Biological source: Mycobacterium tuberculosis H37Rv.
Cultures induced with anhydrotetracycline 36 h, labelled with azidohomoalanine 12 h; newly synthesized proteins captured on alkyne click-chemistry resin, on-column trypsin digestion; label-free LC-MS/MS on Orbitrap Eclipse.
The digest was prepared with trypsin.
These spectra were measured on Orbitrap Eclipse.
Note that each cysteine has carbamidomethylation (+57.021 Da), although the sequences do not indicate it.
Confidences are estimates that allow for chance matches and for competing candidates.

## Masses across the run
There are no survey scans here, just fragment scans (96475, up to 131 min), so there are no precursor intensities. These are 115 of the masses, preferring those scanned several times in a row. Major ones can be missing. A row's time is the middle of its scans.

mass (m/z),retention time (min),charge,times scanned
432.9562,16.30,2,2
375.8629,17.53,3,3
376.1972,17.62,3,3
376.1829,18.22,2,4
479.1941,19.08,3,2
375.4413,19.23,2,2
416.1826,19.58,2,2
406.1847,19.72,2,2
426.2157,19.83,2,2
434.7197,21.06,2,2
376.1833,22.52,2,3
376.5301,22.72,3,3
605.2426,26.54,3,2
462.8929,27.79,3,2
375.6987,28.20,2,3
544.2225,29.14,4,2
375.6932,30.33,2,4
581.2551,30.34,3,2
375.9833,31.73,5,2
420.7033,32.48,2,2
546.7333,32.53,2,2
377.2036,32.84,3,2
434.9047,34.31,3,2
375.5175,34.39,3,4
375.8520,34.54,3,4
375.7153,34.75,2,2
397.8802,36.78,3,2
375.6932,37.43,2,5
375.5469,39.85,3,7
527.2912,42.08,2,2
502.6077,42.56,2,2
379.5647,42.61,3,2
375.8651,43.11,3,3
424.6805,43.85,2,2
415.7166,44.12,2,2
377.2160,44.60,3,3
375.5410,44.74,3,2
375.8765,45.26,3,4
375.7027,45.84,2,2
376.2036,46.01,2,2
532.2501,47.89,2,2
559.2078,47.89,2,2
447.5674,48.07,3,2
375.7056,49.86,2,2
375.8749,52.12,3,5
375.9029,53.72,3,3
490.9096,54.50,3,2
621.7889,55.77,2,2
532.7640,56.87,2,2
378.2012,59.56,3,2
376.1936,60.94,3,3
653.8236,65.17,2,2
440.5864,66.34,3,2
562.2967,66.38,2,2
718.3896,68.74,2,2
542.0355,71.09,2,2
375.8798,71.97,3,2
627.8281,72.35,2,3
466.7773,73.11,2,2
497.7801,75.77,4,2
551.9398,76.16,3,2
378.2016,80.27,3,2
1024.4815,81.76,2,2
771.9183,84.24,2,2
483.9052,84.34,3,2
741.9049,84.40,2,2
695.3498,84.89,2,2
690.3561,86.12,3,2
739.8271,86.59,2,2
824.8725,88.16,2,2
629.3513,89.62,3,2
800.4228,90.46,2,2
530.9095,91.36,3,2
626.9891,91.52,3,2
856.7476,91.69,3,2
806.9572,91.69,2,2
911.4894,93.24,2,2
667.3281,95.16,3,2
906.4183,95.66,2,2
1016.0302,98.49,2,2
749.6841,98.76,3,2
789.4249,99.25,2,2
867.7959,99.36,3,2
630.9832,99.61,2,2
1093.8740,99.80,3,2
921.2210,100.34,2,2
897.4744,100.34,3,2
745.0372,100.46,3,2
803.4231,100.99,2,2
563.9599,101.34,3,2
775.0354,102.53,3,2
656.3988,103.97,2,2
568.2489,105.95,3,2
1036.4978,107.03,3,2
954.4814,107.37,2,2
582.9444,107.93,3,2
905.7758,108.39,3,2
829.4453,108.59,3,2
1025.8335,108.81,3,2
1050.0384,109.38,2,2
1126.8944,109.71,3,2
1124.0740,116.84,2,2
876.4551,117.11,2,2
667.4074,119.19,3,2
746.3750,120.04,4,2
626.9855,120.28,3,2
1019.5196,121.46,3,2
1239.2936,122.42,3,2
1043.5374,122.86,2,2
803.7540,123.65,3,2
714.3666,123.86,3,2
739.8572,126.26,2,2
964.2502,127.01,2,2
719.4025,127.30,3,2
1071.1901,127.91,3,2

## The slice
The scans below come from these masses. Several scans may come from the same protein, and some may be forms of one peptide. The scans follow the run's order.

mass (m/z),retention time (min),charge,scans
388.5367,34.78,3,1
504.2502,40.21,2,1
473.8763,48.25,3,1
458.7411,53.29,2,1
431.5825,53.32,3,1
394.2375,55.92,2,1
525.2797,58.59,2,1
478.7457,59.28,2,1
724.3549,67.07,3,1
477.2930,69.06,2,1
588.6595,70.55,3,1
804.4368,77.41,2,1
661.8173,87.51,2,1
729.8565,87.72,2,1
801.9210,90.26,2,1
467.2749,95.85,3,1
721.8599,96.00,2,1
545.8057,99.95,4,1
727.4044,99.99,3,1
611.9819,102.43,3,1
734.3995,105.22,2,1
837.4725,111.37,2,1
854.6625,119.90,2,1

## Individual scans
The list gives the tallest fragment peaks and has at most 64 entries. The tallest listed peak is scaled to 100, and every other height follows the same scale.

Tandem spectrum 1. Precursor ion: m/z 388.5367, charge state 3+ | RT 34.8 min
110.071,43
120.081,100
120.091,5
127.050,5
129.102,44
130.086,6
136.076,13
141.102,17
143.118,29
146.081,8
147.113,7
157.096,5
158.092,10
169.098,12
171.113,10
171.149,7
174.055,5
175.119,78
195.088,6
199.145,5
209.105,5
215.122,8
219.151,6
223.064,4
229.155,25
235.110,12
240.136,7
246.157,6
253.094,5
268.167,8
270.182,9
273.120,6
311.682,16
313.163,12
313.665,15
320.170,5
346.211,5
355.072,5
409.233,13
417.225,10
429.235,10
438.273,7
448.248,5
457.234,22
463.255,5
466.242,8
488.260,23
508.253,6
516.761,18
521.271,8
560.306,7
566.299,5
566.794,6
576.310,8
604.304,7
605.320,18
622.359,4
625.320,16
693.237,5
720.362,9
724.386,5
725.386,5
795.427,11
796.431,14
Interpreted peaks: none
ID: unknown

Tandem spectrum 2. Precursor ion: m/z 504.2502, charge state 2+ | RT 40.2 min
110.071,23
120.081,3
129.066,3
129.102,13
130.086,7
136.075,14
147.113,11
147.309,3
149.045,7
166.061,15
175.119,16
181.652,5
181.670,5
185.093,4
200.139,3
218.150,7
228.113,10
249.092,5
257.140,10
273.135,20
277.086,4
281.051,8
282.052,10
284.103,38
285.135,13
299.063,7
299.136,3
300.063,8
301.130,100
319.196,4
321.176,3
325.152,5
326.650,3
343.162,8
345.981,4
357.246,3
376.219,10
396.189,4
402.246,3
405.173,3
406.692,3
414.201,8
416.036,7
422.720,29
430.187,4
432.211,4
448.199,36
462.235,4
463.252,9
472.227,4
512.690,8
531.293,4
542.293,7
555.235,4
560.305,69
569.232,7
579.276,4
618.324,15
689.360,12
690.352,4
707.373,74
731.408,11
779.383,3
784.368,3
Interpreted peaks:
imm. H	110.071
imm. F	120.081
y1-H2O+	129.102
y1-NH3+	130.086
imm. Y	136.075
y1+	147.113
int PS	185.093
y2-H2O+	200.139
y2+	218.150
int HF-CO	257.140
a2+	273.135
int HF	285.135
b2+	301.130
y3+	319.196
int PSGT	343.162
y4+	376.219
int PSGTA	414.201
y8++	422.720
b3-H2O+	430.187
b3+	448.199
y5+	463.252
y6-H2O+	542.293
y6+	560.305
y7-H2O+	689.360
y7-NH3+	690.352
y7+	707.373
ID: YHFPSGTAK
Chance of being right: 99%
Source protein: Uncharacterized protein (Rv3819, O07804)

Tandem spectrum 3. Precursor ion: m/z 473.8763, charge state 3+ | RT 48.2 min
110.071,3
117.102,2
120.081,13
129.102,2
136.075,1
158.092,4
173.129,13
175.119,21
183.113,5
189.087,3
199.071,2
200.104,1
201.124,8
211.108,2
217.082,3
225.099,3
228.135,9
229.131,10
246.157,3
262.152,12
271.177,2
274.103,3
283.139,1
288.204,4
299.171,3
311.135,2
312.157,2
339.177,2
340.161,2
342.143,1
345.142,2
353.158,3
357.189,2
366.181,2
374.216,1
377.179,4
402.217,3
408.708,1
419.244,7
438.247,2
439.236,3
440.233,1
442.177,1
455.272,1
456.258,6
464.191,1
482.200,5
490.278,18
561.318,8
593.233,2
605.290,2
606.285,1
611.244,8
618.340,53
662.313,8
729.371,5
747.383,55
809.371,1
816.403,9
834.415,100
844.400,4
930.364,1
Interpreted peaks:
imm. H	110.071
imm. F	120.081
y1-NH3+	158.092
y1+	175.119
b2+	225.099
y2+	262.152
b4+	353.158
y3+	377.179
b5-H2O+	464.191
b5+	482.200
b6-H2O+	593.233
y5+	605.290
b6+	611.244
y6+	662.313
b9+	930.364
ID: HSGAEEFGDIDSR
Chance of being right: 99%
Source protein: DUF190 domain-containing protein (Rv3071, P95087)
Likely co-fragmented peptide: ISEGAAMIR (2+), giving b2+ 201.124, y2+ 288.204, y3+ 419.244, y4+ 490.278, y5+ 561.318, y6+ 618.340, y7+ 747.383, y8+ 834.415

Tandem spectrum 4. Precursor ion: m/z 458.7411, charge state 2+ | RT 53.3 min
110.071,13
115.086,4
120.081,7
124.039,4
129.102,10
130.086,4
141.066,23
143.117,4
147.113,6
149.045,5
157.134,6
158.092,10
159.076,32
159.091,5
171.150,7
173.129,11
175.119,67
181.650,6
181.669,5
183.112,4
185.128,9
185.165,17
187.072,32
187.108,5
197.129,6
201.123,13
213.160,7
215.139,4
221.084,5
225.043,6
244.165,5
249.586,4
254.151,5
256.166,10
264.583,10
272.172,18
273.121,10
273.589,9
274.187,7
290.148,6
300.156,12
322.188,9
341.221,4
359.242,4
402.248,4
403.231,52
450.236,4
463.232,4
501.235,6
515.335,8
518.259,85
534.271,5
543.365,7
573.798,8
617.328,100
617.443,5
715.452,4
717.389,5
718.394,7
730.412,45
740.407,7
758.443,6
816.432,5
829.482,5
Interpreted peaks:
y1-NH3+	158.092
a2+	159.076
y1+	175.119
int IV-CO	185.165
b2+	187.072
int IV	213.160
y2-NH3+	273.121
y2+	290.148
b3+	300.156
y3+	403.231
y4-NH3+	501.235
y4+	518.259
y5+	617.328
y6+	730.412
ID: GEIVDIDR
Chance of being right: 99%
Source protein: Uncharacterized protein Rv2286c (Rv2286c, P9WLE7)

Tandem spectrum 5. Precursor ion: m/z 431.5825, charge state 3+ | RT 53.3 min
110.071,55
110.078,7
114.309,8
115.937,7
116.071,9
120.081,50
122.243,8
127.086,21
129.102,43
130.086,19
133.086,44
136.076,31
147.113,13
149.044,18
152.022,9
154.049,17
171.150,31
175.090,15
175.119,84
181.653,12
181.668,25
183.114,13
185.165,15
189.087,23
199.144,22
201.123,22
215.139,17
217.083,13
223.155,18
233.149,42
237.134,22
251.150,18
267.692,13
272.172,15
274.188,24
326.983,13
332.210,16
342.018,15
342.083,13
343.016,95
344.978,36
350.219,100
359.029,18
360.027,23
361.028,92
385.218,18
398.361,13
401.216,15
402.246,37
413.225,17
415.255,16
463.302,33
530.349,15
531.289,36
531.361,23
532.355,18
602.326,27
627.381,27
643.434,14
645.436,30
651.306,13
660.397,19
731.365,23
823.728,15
Interpreted peaks:
imm. H	110.071
y1+	175.119
a2+	185.165
y2+	274.188
b3-H2O+	332.210
b3+	350.219
y3-NH3+	385.218
y3+	402.246
b4+	463.302
y4+	531.289
y5+	602.326
y6+	731.365
ID: IVHIVEAEQVR
Chance of being right: 99%
Source protein: Probable cation-transporting ATPase G (ctpG, P9WPS7)

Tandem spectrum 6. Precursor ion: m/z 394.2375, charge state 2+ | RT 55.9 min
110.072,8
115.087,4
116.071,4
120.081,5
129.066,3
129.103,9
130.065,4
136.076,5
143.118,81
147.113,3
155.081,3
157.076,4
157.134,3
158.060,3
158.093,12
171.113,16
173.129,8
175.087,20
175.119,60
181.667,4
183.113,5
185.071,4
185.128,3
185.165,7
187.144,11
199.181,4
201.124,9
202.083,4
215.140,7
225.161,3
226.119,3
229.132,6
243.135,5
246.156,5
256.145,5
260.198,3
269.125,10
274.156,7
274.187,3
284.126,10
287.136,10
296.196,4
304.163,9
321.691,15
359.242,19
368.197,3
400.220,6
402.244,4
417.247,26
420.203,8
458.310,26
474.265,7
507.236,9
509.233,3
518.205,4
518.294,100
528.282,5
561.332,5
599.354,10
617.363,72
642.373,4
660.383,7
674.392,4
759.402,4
Interpreted peaks:
a2+	143.118
y1-NH3+	158.093
b2+	171.113
int VT-CO	173.129
y1+	175.119
int VT-H2O	183.113
int TL-CO	187.144
int VT	201.124
int TL	215.140
int LE	243.135
y2-NH3+	287.136
y2+	304.163
y3-NH3+	400.220
y3+	417.247
y4+	518.294
y5-H2O+	599.354
y5+	617.363
ID: GLVTLER
Chance of being right: 99%
Source protein: DUF190 domain-containing protein (Rv3071, P95087)

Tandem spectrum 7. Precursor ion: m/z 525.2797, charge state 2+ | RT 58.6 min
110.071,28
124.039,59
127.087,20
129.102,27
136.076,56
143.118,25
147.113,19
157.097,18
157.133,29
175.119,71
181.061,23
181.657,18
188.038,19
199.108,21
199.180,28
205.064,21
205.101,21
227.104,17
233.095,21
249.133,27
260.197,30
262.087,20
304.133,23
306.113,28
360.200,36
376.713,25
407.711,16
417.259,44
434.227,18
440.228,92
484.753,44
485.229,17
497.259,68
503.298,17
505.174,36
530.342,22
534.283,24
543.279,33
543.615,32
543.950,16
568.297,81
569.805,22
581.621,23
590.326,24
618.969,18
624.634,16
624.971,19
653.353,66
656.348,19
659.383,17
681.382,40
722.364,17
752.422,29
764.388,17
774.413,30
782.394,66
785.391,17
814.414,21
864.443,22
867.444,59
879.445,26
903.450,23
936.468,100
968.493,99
Interpreted peaks:
y1-H2O+	129.102
imm. Y	136.076
a2+	143.118
y1+	147.113
y2+	260.197
y7++	440.228
y5+	653.353
y6-H2O+	764.388
y6+	782.394
y7+	879.445
b8+	903.450
y8+	936.468
ID: IGPEYTELK
Chance of being right: 99%
Source protein: Lipoyl synthase (lipA, P9WK91)

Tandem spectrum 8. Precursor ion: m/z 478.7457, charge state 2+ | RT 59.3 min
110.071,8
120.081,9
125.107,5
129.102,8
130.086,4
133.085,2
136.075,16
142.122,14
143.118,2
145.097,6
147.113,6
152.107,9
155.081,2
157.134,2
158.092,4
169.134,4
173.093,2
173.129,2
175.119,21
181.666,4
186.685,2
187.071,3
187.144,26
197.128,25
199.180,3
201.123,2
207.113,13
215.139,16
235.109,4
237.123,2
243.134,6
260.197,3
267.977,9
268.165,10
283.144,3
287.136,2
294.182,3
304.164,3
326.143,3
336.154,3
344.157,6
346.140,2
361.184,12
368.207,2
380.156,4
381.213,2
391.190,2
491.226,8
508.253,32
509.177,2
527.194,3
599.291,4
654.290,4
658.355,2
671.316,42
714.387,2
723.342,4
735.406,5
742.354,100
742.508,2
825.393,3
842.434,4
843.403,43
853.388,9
Interpreted peaks:
imm. F	120.081
imm. Y	136.075
int TA-CO	145.097
int TA-H2O	155.081
y1-NH3+	158.092
int TA	173.093
y1+	175.119
int GE	187.071
a2+	187.144
b2-H2O+	197.128
int AY-CO	207.113
b2+	215.139
int AY	235.109
b3-H2O+	268.165
y2-NH3+	287.136
y2+	304.164
int TAY	336.154
y3-NH3+	344.157
y3+	361.184
y4-NH3+	491.226
y4+	508.253
y5-NH3+	654.290
y5+	671.316
y6+	742.354
y7-H2O+	825.393
y7+	843.403
ID: LTAYFGER
Chance of being right: 99%
Source protein: DUF190 domain-containing protein (Rv3071, P95087)

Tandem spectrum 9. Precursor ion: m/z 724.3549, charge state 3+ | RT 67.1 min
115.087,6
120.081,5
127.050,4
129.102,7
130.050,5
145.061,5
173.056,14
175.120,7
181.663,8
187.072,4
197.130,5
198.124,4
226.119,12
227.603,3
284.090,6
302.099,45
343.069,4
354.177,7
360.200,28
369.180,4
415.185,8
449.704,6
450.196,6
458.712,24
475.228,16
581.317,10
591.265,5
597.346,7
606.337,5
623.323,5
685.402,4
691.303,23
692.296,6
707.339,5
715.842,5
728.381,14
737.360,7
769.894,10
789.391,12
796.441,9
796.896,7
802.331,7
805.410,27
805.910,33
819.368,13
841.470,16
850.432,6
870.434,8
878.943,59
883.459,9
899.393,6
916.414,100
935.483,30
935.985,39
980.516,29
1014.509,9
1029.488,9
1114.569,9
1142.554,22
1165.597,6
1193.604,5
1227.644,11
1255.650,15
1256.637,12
Interpreted peaks:
imm. F	120.081
a2+	145.061
b2+	173.056
y1+	175.120
int GE	187.072
int PQ-CO	198.124
int PQ	226.119
b3-H2O+	284.090
b3+	302.099
int PQQ	354.177
y3+	360.200
b4+	415.185
y8-H2O++	449.704
y8-NH3++	450.196
y8++	458.712
y4+	475.228
y6+	691.303
y13++	769.894
b7+	789.391
y14-NH3++	796.896
y7-NH3+	802.331
y14++	805.410
y14++ 13C	805.910
y7+	819.368
y15-NH3++	870.434
y15++	878.943
y8-NH3+	899.393
y8+	916.414
y16++	935.483
y16++ 13C	935.985
b9+	1014.509
y9+	1029.488
a10+	1114.569
b10+	1142.554
b11+	1255.650
ID: DGELFARPQQLPQTDDQGR
Chance of being right: 99%
Source protein: DUF190 domain-containing protein (Rv3071, P95087)

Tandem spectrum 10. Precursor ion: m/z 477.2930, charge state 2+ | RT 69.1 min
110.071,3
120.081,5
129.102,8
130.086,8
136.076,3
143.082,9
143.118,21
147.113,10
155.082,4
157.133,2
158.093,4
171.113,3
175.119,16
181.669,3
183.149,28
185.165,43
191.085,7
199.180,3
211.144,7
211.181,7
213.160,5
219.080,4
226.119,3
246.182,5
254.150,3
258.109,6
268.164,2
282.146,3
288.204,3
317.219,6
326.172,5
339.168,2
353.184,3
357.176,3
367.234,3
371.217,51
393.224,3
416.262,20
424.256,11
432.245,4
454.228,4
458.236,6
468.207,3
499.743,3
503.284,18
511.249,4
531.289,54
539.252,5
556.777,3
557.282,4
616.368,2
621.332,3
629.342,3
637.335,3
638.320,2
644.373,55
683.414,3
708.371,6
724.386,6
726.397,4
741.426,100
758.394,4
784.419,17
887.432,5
Interpreted peaks:
y1-NH3+	158.093
y1+	175.119
int IP-CO	183.149
a2+	185.165
int IP	211.144
b2+	213.160
y2+	288.204
int PLD	326.172
int LDQ	357.176
y6++	371.217
y3+	416.262
int PLDQ	454.228
y4+	531.289
y5+	644.373
y6+	741.426
ID: VIPLDQIR
Chance of being right: 99%
Source protein: Uncharacterized protein (Rv3819, O07804)

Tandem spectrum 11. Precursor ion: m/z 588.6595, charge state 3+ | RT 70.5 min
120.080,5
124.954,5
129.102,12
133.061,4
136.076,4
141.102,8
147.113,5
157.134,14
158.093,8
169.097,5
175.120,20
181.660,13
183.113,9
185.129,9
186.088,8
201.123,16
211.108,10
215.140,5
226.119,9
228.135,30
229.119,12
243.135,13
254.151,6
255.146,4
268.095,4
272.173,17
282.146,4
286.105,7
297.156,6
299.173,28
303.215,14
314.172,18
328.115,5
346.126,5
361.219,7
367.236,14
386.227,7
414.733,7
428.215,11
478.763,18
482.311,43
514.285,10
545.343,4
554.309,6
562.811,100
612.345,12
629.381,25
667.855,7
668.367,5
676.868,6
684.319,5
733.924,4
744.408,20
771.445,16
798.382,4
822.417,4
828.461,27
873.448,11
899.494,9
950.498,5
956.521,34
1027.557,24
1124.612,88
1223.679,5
Interpreted peaks:
int PA-CO	141.102
int AI-CO	157.134
y1-NH3+	158.093
int PA	169.097
y1+	175.120
int AI	185.129
int NA	186.088
int EV-CO	201.123
b2-NH3+	211.108
int IE-CO	215.140
int PAG	226.119
b2+	228.135
int EV	229.119
int IE	243.135
b3-NH3+	282.146
int PAGA	297.156
b3+	299.173
y2+	303.215
int AIE	314.172
y6++	386.227
y7++	414.733
int NAIE	428.215
y9++	478.763
y10++	514.285
y4+	545.343
y11++	562.811
y12++	612.345
y13-H2O++	667.855
y13++	676.868
y6+	771.445
y7+	828.461
y8+	899.494
y9+	956.521
y10+	1027.557
y11+	1124.612
y12+	1223.679
ID: INAIEVPAGAGPELEKR
Chance of being right: 99%
Source protein: Heme oxygenase (mycobilin-producing) (mhuD, P9WKH3)

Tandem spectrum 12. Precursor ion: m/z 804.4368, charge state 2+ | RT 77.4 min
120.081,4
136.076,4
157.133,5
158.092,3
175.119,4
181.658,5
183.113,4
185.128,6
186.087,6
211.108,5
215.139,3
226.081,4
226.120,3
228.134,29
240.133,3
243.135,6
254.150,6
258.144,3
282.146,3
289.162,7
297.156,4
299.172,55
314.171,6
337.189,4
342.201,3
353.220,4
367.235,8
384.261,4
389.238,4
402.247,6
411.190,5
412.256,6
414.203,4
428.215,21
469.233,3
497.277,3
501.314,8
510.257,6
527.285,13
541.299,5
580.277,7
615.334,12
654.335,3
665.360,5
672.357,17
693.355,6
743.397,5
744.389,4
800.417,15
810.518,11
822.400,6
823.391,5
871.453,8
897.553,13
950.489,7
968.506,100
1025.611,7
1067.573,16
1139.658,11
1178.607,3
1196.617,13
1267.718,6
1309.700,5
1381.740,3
Compared with scan 11, this peptide measures about 156.10 Da lighter. Recurring here: scan 11's b2+ and b3+. Shifted by that mass: scan 11's y4+ to 389.238 (y3+ here), y6+ to 615.334 (y5+ here), y7+ to 672.357 (y6+ here), y8+ to 743.397 (y7+ here), y9+ to 800.417 (y8+ here).
Interpreted peaks:
int AI-CO	157.133
int NA-CO	158.092
int AI	185.128
int NA	186.087
b2-NH3+	211.108
int IE-CO	215.139
int PAG	226.120
b2+	228.134
int IE	243.135
y2-H2O+	258.144
b3-NH3+	282.146
int PAGA	297.156
b3+	299.172
int AIE	314.171
int IEV	342.201
a4+	384.261
y3+	389.238
b4+	412.256
int NAIE	428.215
int PELE	469.233
b5+	541.299
y5+	615.334
y6+	672.357
y7+	743.397
y8+	800.417
y9+	871.453
y10-H2O+	950.489
y10+	968.506
y11+	1067.573
y12-H2O+	1178.607
y12+	1196.617
y13+	1309.700
ID: INAIEVPAGAGPELEK
Chance of being right: 99%
Source protein: Heme oxygenase (mycobilin-producing) (mhuD, P9WKH3)

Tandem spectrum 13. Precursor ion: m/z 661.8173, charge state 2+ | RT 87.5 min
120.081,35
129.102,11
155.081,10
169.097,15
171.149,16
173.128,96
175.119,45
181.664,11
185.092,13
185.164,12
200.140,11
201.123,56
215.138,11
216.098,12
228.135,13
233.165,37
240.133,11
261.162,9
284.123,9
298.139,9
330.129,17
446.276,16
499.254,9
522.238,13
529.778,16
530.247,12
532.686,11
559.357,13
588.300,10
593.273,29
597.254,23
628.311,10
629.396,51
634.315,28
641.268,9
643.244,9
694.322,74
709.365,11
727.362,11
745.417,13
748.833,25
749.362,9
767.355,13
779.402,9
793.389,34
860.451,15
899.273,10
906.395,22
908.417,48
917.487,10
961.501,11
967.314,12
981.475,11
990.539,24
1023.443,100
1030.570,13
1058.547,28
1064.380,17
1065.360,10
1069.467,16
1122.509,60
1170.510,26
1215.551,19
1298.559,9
Interpreted peaks:
a2+	173.128
y1+	175.119
b2+	201.123
int VDD	330.129
y4+	522.238
b5+	530.247
y5+	593.273
y6+	694.322
y7+	793.389
y8+	908.417
y9+	1023.443
y10+	1122.509
ID: SLVDDVTAMTDR
Chance of being right: 99%
Source protein: DUF190 domain-containing protein (Rv3071, P95087)
Likely co-fragmented peptide: VVPGSVTGVEPTDDALSLAR (3+), giving y4+ 446.276, y5+ 559.357, y7+ 745.417, y8+ 860.451, y9+ 961.501, y10+ 1058.547

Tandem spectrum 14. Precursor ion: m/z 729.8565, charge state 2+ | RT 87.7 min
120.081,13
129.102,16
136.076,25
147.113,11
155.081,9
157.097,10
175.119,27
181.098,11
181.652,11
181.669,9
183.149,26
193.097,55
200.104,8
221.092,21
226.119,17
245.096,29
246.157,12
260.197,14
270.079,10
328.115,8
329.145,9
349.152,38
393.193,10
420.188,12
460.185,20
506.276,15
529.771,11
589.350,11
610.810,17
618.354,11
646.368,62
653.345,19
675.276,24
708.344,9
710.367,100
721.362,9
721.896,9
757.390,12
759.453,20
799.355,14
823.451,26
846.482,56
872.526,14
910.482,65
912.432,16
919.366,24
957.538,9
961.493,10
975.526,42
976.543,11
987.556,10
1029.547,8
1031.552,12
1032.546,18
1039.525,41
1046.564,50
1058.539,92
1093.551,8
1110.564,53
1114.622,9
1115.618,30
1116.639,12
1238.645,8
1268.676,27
Interpreted peaks:
imm. F	120.081
imm. Y	136.076
y1+	175.119
a2+	193.097
b2+	221.092
y2+	246.157
int QAE	329.145
b3+	349.152
y3+	393.193
b4+	420.188
y4+	506.276
y5-CH4SO+	589.350
y11-H2O++	610.810
y6-CH4SO+	646.368
y5+	653.345
y6+	710.367
y7-CH4SO+	759.453
y7+	823.451
y8-CH4SO+	846.482
y8+	910.482
y9-CH4SO+	975.526
y9+	1039.525
y10-CH4SO+	1046.564
y10+	1110.564
ID: GYQAESLGFLM(ox)AR
Chance of being right: 99%
Source protein: Uncharacterized protein (Rv3819, O07804)

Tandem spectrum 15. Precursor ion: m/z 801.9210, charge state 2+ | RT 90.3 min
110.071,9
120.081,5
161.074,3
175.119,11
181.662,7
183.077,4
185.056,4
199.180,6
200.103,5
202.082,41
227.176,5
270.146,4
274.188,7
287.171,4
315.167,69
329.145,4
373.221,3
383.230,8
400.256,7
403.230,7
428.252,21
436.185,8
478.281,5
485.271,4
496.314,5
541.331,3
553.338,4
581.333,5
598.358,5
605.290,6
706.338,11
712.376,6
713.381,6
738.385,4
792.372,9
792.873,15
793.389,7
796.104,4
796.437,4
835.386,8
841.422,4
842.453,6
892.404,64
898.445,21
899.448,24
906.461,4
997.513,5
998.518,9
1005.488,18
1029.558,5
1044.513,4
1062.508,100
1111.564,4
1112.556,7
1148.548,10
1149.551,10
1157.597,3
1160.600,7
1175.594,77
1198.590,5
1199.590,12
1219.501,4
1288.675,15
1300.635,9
Interpreted peaks:
y1+	175.119
b2-NH3+	185.056
int LI-CO	199.180
b2+	202.082
int LI	227.176
y2+	274.188
a3+	287.171
b3+	315.167
a4+	400.256
y3+	403.230
b4+	428.252
b5+	541.331
b6-NH3+	581.333
b6+	598.358
y5+	605.290
y6+	706.338
y7+	835.386
y8+	892.404
y9+	1005.488
y10+	1062.508
y11+	1175.594
y12+	1288.675
ID: SNLILGLGETSDEVR
Chance of being right: 99%
Source protein: Lipoyl synthase (lipA, P9WK91)
Likely co-fragmented peptide: GMLTSNVGEAYGFVR (2+), giving y4+ 478.281, y6+ 712.376, y7+ 841.422, y8+ 898.445, y9+ 997.513, y11+ 1198.590

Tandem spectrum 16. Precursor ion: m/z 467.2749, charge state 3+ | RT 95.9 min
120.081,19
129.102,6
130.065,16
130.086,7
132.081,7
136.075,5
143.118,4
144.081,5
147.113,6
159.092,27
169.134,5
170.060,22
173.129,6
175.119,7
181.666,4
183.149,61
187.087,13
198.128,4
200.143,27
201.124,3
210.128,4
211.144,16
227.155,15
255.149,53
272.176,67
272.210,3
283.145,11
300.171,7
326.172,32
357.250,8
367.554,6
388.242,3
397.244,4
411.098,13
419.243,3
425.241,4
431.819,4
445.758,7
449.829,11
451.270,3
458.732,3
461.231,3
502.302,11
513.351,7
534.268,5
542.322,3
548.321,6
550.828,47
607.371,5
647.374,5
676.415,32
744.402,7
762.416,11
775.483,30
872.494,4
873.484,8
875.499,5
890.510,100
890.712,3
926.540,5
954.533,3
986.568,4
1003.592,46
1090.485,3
Interpreted peaks:
y1-H2O+	129.102
y1-NH3+	130.086
imm. Y	136.075
y1+	147.113
imm. W	159.092
int LP-CO	183.149
int LP	211.144
a2+	272.176
b2+	300.171
int PLD	326.172
y3+	357.250
y9+++	367.554
y6++	388.242
int VYR	419.243
int PLDV	425.241
y7++	445.758
y8++	502.302
y4+	513.351
int DVYR	534.268
y9++	550.828
y10++	607.371
y5+	676.415
int PLDVYR	744.402
y6+	775.483
y7-H2O+	872.494
y7-NH3+	873.484
y7+	890.510
y8-NH3+	986.568
y8+	1003.592
ID: WLPLDVYRPLK
Chance of being right: 99%
Source protein: Uncharacterized protein (Rv3819, O07804)

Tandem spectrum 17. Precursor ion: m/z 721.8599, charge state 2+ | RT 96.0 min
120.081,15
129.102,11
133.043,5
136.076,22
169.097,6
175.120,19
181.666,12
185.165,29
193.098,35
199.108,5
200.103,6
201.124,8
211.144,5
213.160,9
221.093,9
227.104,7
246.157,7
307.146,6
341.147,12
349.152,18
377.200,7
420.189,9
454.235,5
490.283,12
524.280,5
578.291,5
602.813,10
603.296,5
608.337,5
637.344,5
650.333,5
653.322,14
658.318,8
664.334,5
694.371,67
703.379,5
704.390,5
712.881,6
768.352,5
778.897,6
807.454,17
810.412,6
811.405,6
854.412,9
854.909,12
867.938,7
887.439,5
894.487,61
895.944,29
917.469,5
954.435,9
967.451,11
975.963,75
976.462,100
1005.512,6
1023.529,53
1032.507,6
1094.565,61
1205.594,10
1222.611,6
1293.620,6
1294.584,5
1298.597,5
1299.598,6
Against scan 14, this peptide measures about 15.99 Da lighter. Shared peaks include scan 14's b2+, b3+, b4+, y1+ and y2+. Shifted by that mass: scan 14's y3+ to 377.200, y4+ to 490.283, y5+ to 637.344, y6+ to 694.371, y7+ to 807.454.
Interpreted peaks:
imm. F	120.081
imm. Y	136.076
y1+	175.120
a2+	193.098
int QA	200.103
int SL	201.124
b2+	221.093
y2+	246.157
b3+	349.152
y3+	377.200
b4+	420.189
y4+	490.283
y11-H2O++	602.813
y11-NH3++	603.296
y5+	637.344
y6+	694.371
y7+	807.454
y8+	894.487
y9-H2O+	1005.512
y9+	1023.529
y10+	1094.565
y11-NH3+	1205.594
y11+	1222.611
ID: GYQAESLGFLMAR
Chance of being right: 99%
Source protein: Uncharacterized protein (Rv3819, O07804)
Likely co-fragmented peptide: VICGNGLRPEIWDEFTTR (3+), giving b2+ 213.160, y4+ 524.280, y5+ 653.322, y6+ 768.352, y7+ 954.435, y10+ 1293.620

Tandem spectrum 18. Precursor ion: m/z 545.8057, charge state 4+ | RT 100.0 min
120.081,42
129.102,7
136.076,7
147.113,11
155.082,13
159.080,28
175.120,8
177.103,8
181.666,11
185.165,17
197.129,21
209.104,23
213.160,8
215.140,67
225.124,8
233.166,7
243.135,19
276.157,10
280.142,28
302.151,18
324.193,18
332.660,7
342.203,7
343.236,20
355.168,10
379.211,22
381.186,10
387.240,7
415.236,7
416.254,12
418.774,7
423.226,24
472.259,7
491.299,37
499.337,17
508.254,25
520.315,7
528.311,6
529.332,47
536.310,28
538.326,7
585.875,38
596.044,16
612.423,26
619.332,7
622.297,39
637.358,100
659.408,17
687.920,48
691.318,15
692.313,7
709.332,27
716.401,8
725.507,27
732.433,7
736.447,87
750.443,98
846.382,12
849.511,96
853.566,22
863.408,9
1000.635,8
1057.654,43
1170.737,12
Interpreted peaks:
imm. F	120.081
y1-H2O+	129.102
y1+	147.113
int PG	155.082
int PV	197.129
b2+	209.104
b3+	280.142
int PGF	302.151
y3+	343.236
b7++	355.168
b4+	379.211
int PGFL	415.236
y7-NH3++	418.774
int PGFLG	472.259
y13+++	491.299
y4+	499.337
b5+	508.254
y14+++	520.315
y9++	529.332
y10++	585.875
y5+	612.423
b6+	622.297
y11++	659.408
y12++	687.920
b7-H2O+	691.318
b7+	709.332
y6+	725.507
y13++	736.447
b9-NH3+	846.382
y7+	853.566
b9+	863.408
y8+	1000.635
y9+	1057.654
y10+	1170.737
ID: AHAVENSPGFLGFQLLRPVK
Chance of being right: 99%
Source protein: Heme oxygenase (mycobilin-producing) (mhuD, P9WKH3)
Likely co-fragmented peptide: EIVLTLFEK (2+), giving b2+ 243.135, y2+ 276.157, b3+ 342.203, y3+ 423.226, y4+ 536.310, y5+ 637.358, y6+ 750.443, y7+ 849.511

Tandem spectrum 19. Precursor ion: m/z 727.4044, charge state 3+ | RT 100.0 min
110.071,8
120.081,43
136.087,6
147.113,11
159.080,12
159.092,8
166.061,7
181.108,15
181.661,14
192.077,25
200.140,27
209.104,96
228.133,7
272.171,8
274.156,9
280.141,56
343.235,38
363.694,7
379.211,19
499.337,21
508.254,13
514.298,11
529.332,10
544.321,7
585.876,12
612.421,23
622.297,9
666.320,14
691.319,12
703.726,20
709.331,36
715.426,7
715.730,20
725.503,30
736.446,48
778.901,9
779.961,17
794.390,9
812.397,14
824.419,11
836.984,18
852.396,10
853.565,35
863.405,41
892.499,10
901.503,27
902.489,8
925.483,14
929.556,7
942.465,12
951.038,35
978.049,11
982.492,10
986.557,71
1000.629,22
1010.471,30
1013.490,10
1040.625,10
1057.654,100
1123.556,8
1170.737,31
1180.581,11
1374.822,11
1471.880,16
The same neutral mass as scan 18, in a different charge state and at about the same time. Recurring here: that scan's y6+, y7+, y8+, y9+, y9++, y10+, y10++ and y13++.
Interpreted peaks:
imm. H	110.071
imm. F	120.081
y1+	147.113
a2+	181.108
b2+	209.104
b3+	280.141
y3+	343.235
b4+	379.211
y4+	499.337
b5+	508.254
y9++	529.332
y10++	585.876
y5+	612.421
b6+	622.297
b7-H2O+	691.319
y19+++	703.726
b7+	709.331
y6+	725.503
y13++	736.446
y14++	779.961
y15++	836.984
y7+	853.565
b9+	863.405
y16-H2O++	892.499
y16++	901.503
y17++	951.038
y18-NH3++	978.049
y18++	986.557
y8+	1000.629
b10+	1010.471
y9-NH3+	1040.625
y9+	1057.654
b11+	1123.556
y10+	1170.737
b12+	1180.581
y12+	1374.822
y13+	1471.880
ID: AHAVENSPGFLGFQLLRPVK
Chance of being right: 99%
Source protein: Heme oxygenase (mycobilin-producing) (mhuD, P9WKH3)

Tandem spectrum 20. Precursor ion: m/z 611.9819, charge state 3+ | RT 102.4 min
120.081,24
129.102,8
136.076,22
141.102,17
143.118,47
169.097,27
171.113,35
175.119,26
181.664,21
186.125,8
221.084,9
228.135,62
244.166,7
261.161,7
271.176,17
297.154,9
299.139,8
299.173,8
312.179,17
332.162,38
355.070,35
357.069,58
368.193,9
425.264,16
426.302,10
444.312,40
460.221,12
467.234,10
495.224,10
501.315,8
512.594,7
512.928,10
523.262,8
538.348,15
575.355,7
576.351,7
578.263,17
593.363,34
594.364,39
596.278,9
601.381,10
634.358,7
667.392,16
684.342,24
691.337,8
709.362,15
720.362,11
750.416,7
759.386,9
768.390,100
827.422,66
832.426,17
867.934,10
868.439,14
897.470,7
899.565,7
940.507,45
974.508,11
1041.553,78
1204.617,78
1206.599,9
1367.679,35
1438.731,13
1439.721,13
Interpreted peaks:
imm. Y	136.076
int AP-CO	141.102
a2+	143.118
int AP	169.097
b2+	171.113
y1+	175.119
b3+	228.135
y4-NH3++	261.161
a4+	271.176
b4+	299.173
y2+	312.179
int PAY	332.162
y3+	425.264
int PAYY	495.224
y4+	538.348
int PAYYT	596.278
y5+	667.392
y10++	684.342
int PAYYTI	709.362
y12-H2O++	759.386
y12++	768.390
y6+	827.422
y14++	832.426
y15++	867.934
y15++ 13C	868.439
y7+	940.507
y8+	1041.553
y9+	1204.617
y10+	1367.679
y11+	1438.731
ID: VAGAPAYYTICELLHR
Chance of being right: 99%
Source protein: DUF190 domain-containing protein (Rv3071, P95087)

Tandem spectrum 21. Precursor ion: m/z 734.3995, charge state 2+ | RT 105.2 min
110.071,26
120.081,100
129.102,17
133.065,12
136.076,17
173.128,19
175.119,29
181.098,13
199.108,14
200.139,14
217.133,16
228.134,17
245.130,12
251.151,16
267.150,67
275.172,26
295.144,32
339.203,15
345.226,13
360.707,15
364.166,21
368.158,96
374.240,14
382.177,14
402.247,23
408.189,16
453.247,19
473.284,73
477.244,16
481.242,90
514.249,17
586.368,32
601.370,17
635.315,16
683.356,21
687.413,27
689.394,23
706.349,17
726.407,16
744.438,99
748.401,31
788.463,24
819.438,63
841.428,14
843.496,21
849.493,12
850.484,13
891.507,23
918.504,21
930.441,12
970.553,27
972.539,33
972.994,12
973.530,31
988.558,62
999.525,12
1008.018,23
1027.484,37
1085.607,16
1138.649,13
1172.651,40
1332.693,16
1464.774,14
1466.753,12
Interpreted peaks:
imm. F	120.081
y1-H2O+	129.102
int VAG	228.134
a2+	267.150
y3+	275.172
b2+	295.144
b3-H2O+	364.166
y4+	374.240
b3+	382.177
y6+	601.370
y8+	843.496
y9+	972.539
y11+	1172.651
ID: FFSLEEINLVAGK via the M+1 peak
Chance of being right: 99%
Source protein: Uncharacterized protein Rv2286c (Rv2286c, P9WLE7)

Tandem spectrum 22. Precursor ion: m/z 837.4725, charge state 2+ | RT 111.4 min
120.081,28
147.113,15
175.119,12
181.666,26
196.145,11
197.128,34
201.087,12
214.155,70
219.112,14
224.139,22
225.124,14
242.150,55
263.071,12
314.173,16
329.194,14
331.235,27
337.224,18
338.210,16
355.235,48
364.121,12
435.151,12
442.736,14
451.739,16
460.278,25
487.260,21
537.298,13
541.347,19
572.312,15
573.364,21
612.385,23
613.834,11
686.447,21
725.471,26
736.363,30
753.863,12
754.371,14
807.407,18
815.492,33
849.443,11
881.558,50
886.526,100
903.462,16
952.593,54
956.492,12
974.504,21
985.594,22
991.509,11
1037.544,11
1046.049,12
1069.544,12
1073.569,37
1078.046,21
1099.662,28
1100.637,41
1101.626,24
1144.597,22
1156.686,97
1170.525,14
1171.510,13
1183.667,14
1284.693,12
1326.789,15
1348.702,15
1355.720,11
Interpreted peaks:
imm. F	120.081
y1+	175.119
b2+	219.112
y5+	541.347
y6+	612.385
y7+	725.471
y9+	881.558
y10+	952.593
y11+	1099.662
y12+	1156.686
y14+	1326.789
ID: FAEGLGFAGVLAGPLVR
Chance of being right: 99%
Source protein: Lipoyl synthase (lipA, P9WK91)
Likely co-fragmented peptide: QLLPTEHTAVATM(ox)DVAELIEAIK (3+), giving y1+ 147.113, b2+ 242.150, y3+ 331.235, b3+ 355.235, y4+ 460.278, y5+ 573.364, y6+ 686.447, y7+ 815.492, y8+ 886.526, y9+ 985.594, y12+ 1348.702

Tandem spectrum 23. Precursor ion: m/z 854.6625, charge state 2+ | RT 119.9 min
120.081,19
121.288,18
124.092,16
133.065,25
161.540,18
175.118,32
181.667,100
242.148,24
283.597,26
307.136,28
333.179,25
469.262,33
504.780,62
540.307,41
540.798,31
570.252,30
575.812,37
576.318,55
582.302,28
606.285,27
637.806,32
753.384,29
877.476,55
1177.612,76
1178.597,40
Interpreted peaks: none
ID: unknown

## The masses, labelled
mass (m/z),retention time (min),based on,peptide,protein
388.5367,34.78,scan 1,unlabelled,-
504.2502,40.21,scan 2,YHFPSGTAK,Uncharacterized protein (O07804)
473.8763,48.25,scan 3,HSGAEEFGDIDSR,DUF190 domain-containing protein (P95087)
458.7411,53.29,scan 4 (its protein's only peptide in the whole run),GEIVDIDR,Rv2286c (rests on one peptide)
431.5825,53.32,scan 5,IVHIVEAEQVR,ctpG
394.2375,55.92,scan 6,GLVTLER,DUF190 domain-containing protein (P95087)
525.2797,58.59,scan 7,IGPEYTELK,lipA
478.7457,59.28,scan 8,LTAYFGER,DUF190 domain-containing protein (P95087)
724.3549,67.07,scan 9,DGELFARPQQLPQTDDQGR,DUF190 domain-containing protein (P95087)
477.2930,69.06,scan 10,VIPLDQIR,Uncharacterized protein (O07804)
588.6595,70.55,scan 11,INAIEVPAGAGPELEKR,mhuD
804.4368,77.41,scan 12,INAIEVPAGAGPELEK,mhuD
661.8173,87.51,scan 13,SLVDDVTAMTDR,DUF190 domain-containing protein (P95087)
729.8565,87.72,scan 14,GYQAESLGFLM(ox)AR,Uncharacterized protein (O07804)
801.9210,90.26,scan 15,SNLILGLGETSDEVR,lipA
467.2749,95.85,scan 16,WLPLDVYRPLK,Uncharacterized protein (O07804)
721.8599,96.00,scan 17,GYQAESLGFLMAR,Uncharacterized protein (O07804)
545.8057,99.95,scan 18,AHAVENSPGFLGFQLLRPVK,mhuD
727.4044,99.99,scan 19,AHAVENSPGFLGFQLLRPVK,mhuD
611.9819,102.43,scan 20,VAGAPAYYTICELLHR,DUF190 domain-containing protein (P95087)
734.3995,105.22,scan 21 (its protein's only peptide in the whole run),FFSLEEINLVAGK via the M+1 peak,Rv2286c (rests on one peptide)
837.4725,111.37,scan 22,FAEGLGFAGVLAGPLVR,lipA
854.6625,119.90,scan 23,unlabelled,-

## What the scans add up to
- Scans 2, 10, 14, 16 and 17: 4 peptides of Uncharacterized protein (Rv3819, O07804). These scans cover residues 22-51 and 63-73 of its 111 residues.
- Scans 3, 6, 8, 9, 13 and 20: 6 peptides of DUF190 domain-containing protein (Rv3071, P95087). These scans cover residues 8-15, 84-102, 109-121, 138-153 and 225-243 of its 369 residues.
- Scans 4 and 21: 2 peptides of Uncharacterized protein Rv2286c (Rv2286c, P9WLE7). These scans cover residues 37-49 and 218-225 of its 230 residues.
- Scans 7, 15 and 22: 3 peptides of Lipoyl synthase (lipA, P9WK91). These scans cover residues 35-43, 216-230 and 274-290 of its 311 residues.
- Scans 11, 12, 18 and 19: 3 peptides of Heme oxygenase (mycobilin-producing) (mhuD, P9WKH3). These scans cover residues 6-22 and 27-46 of its 105 residues.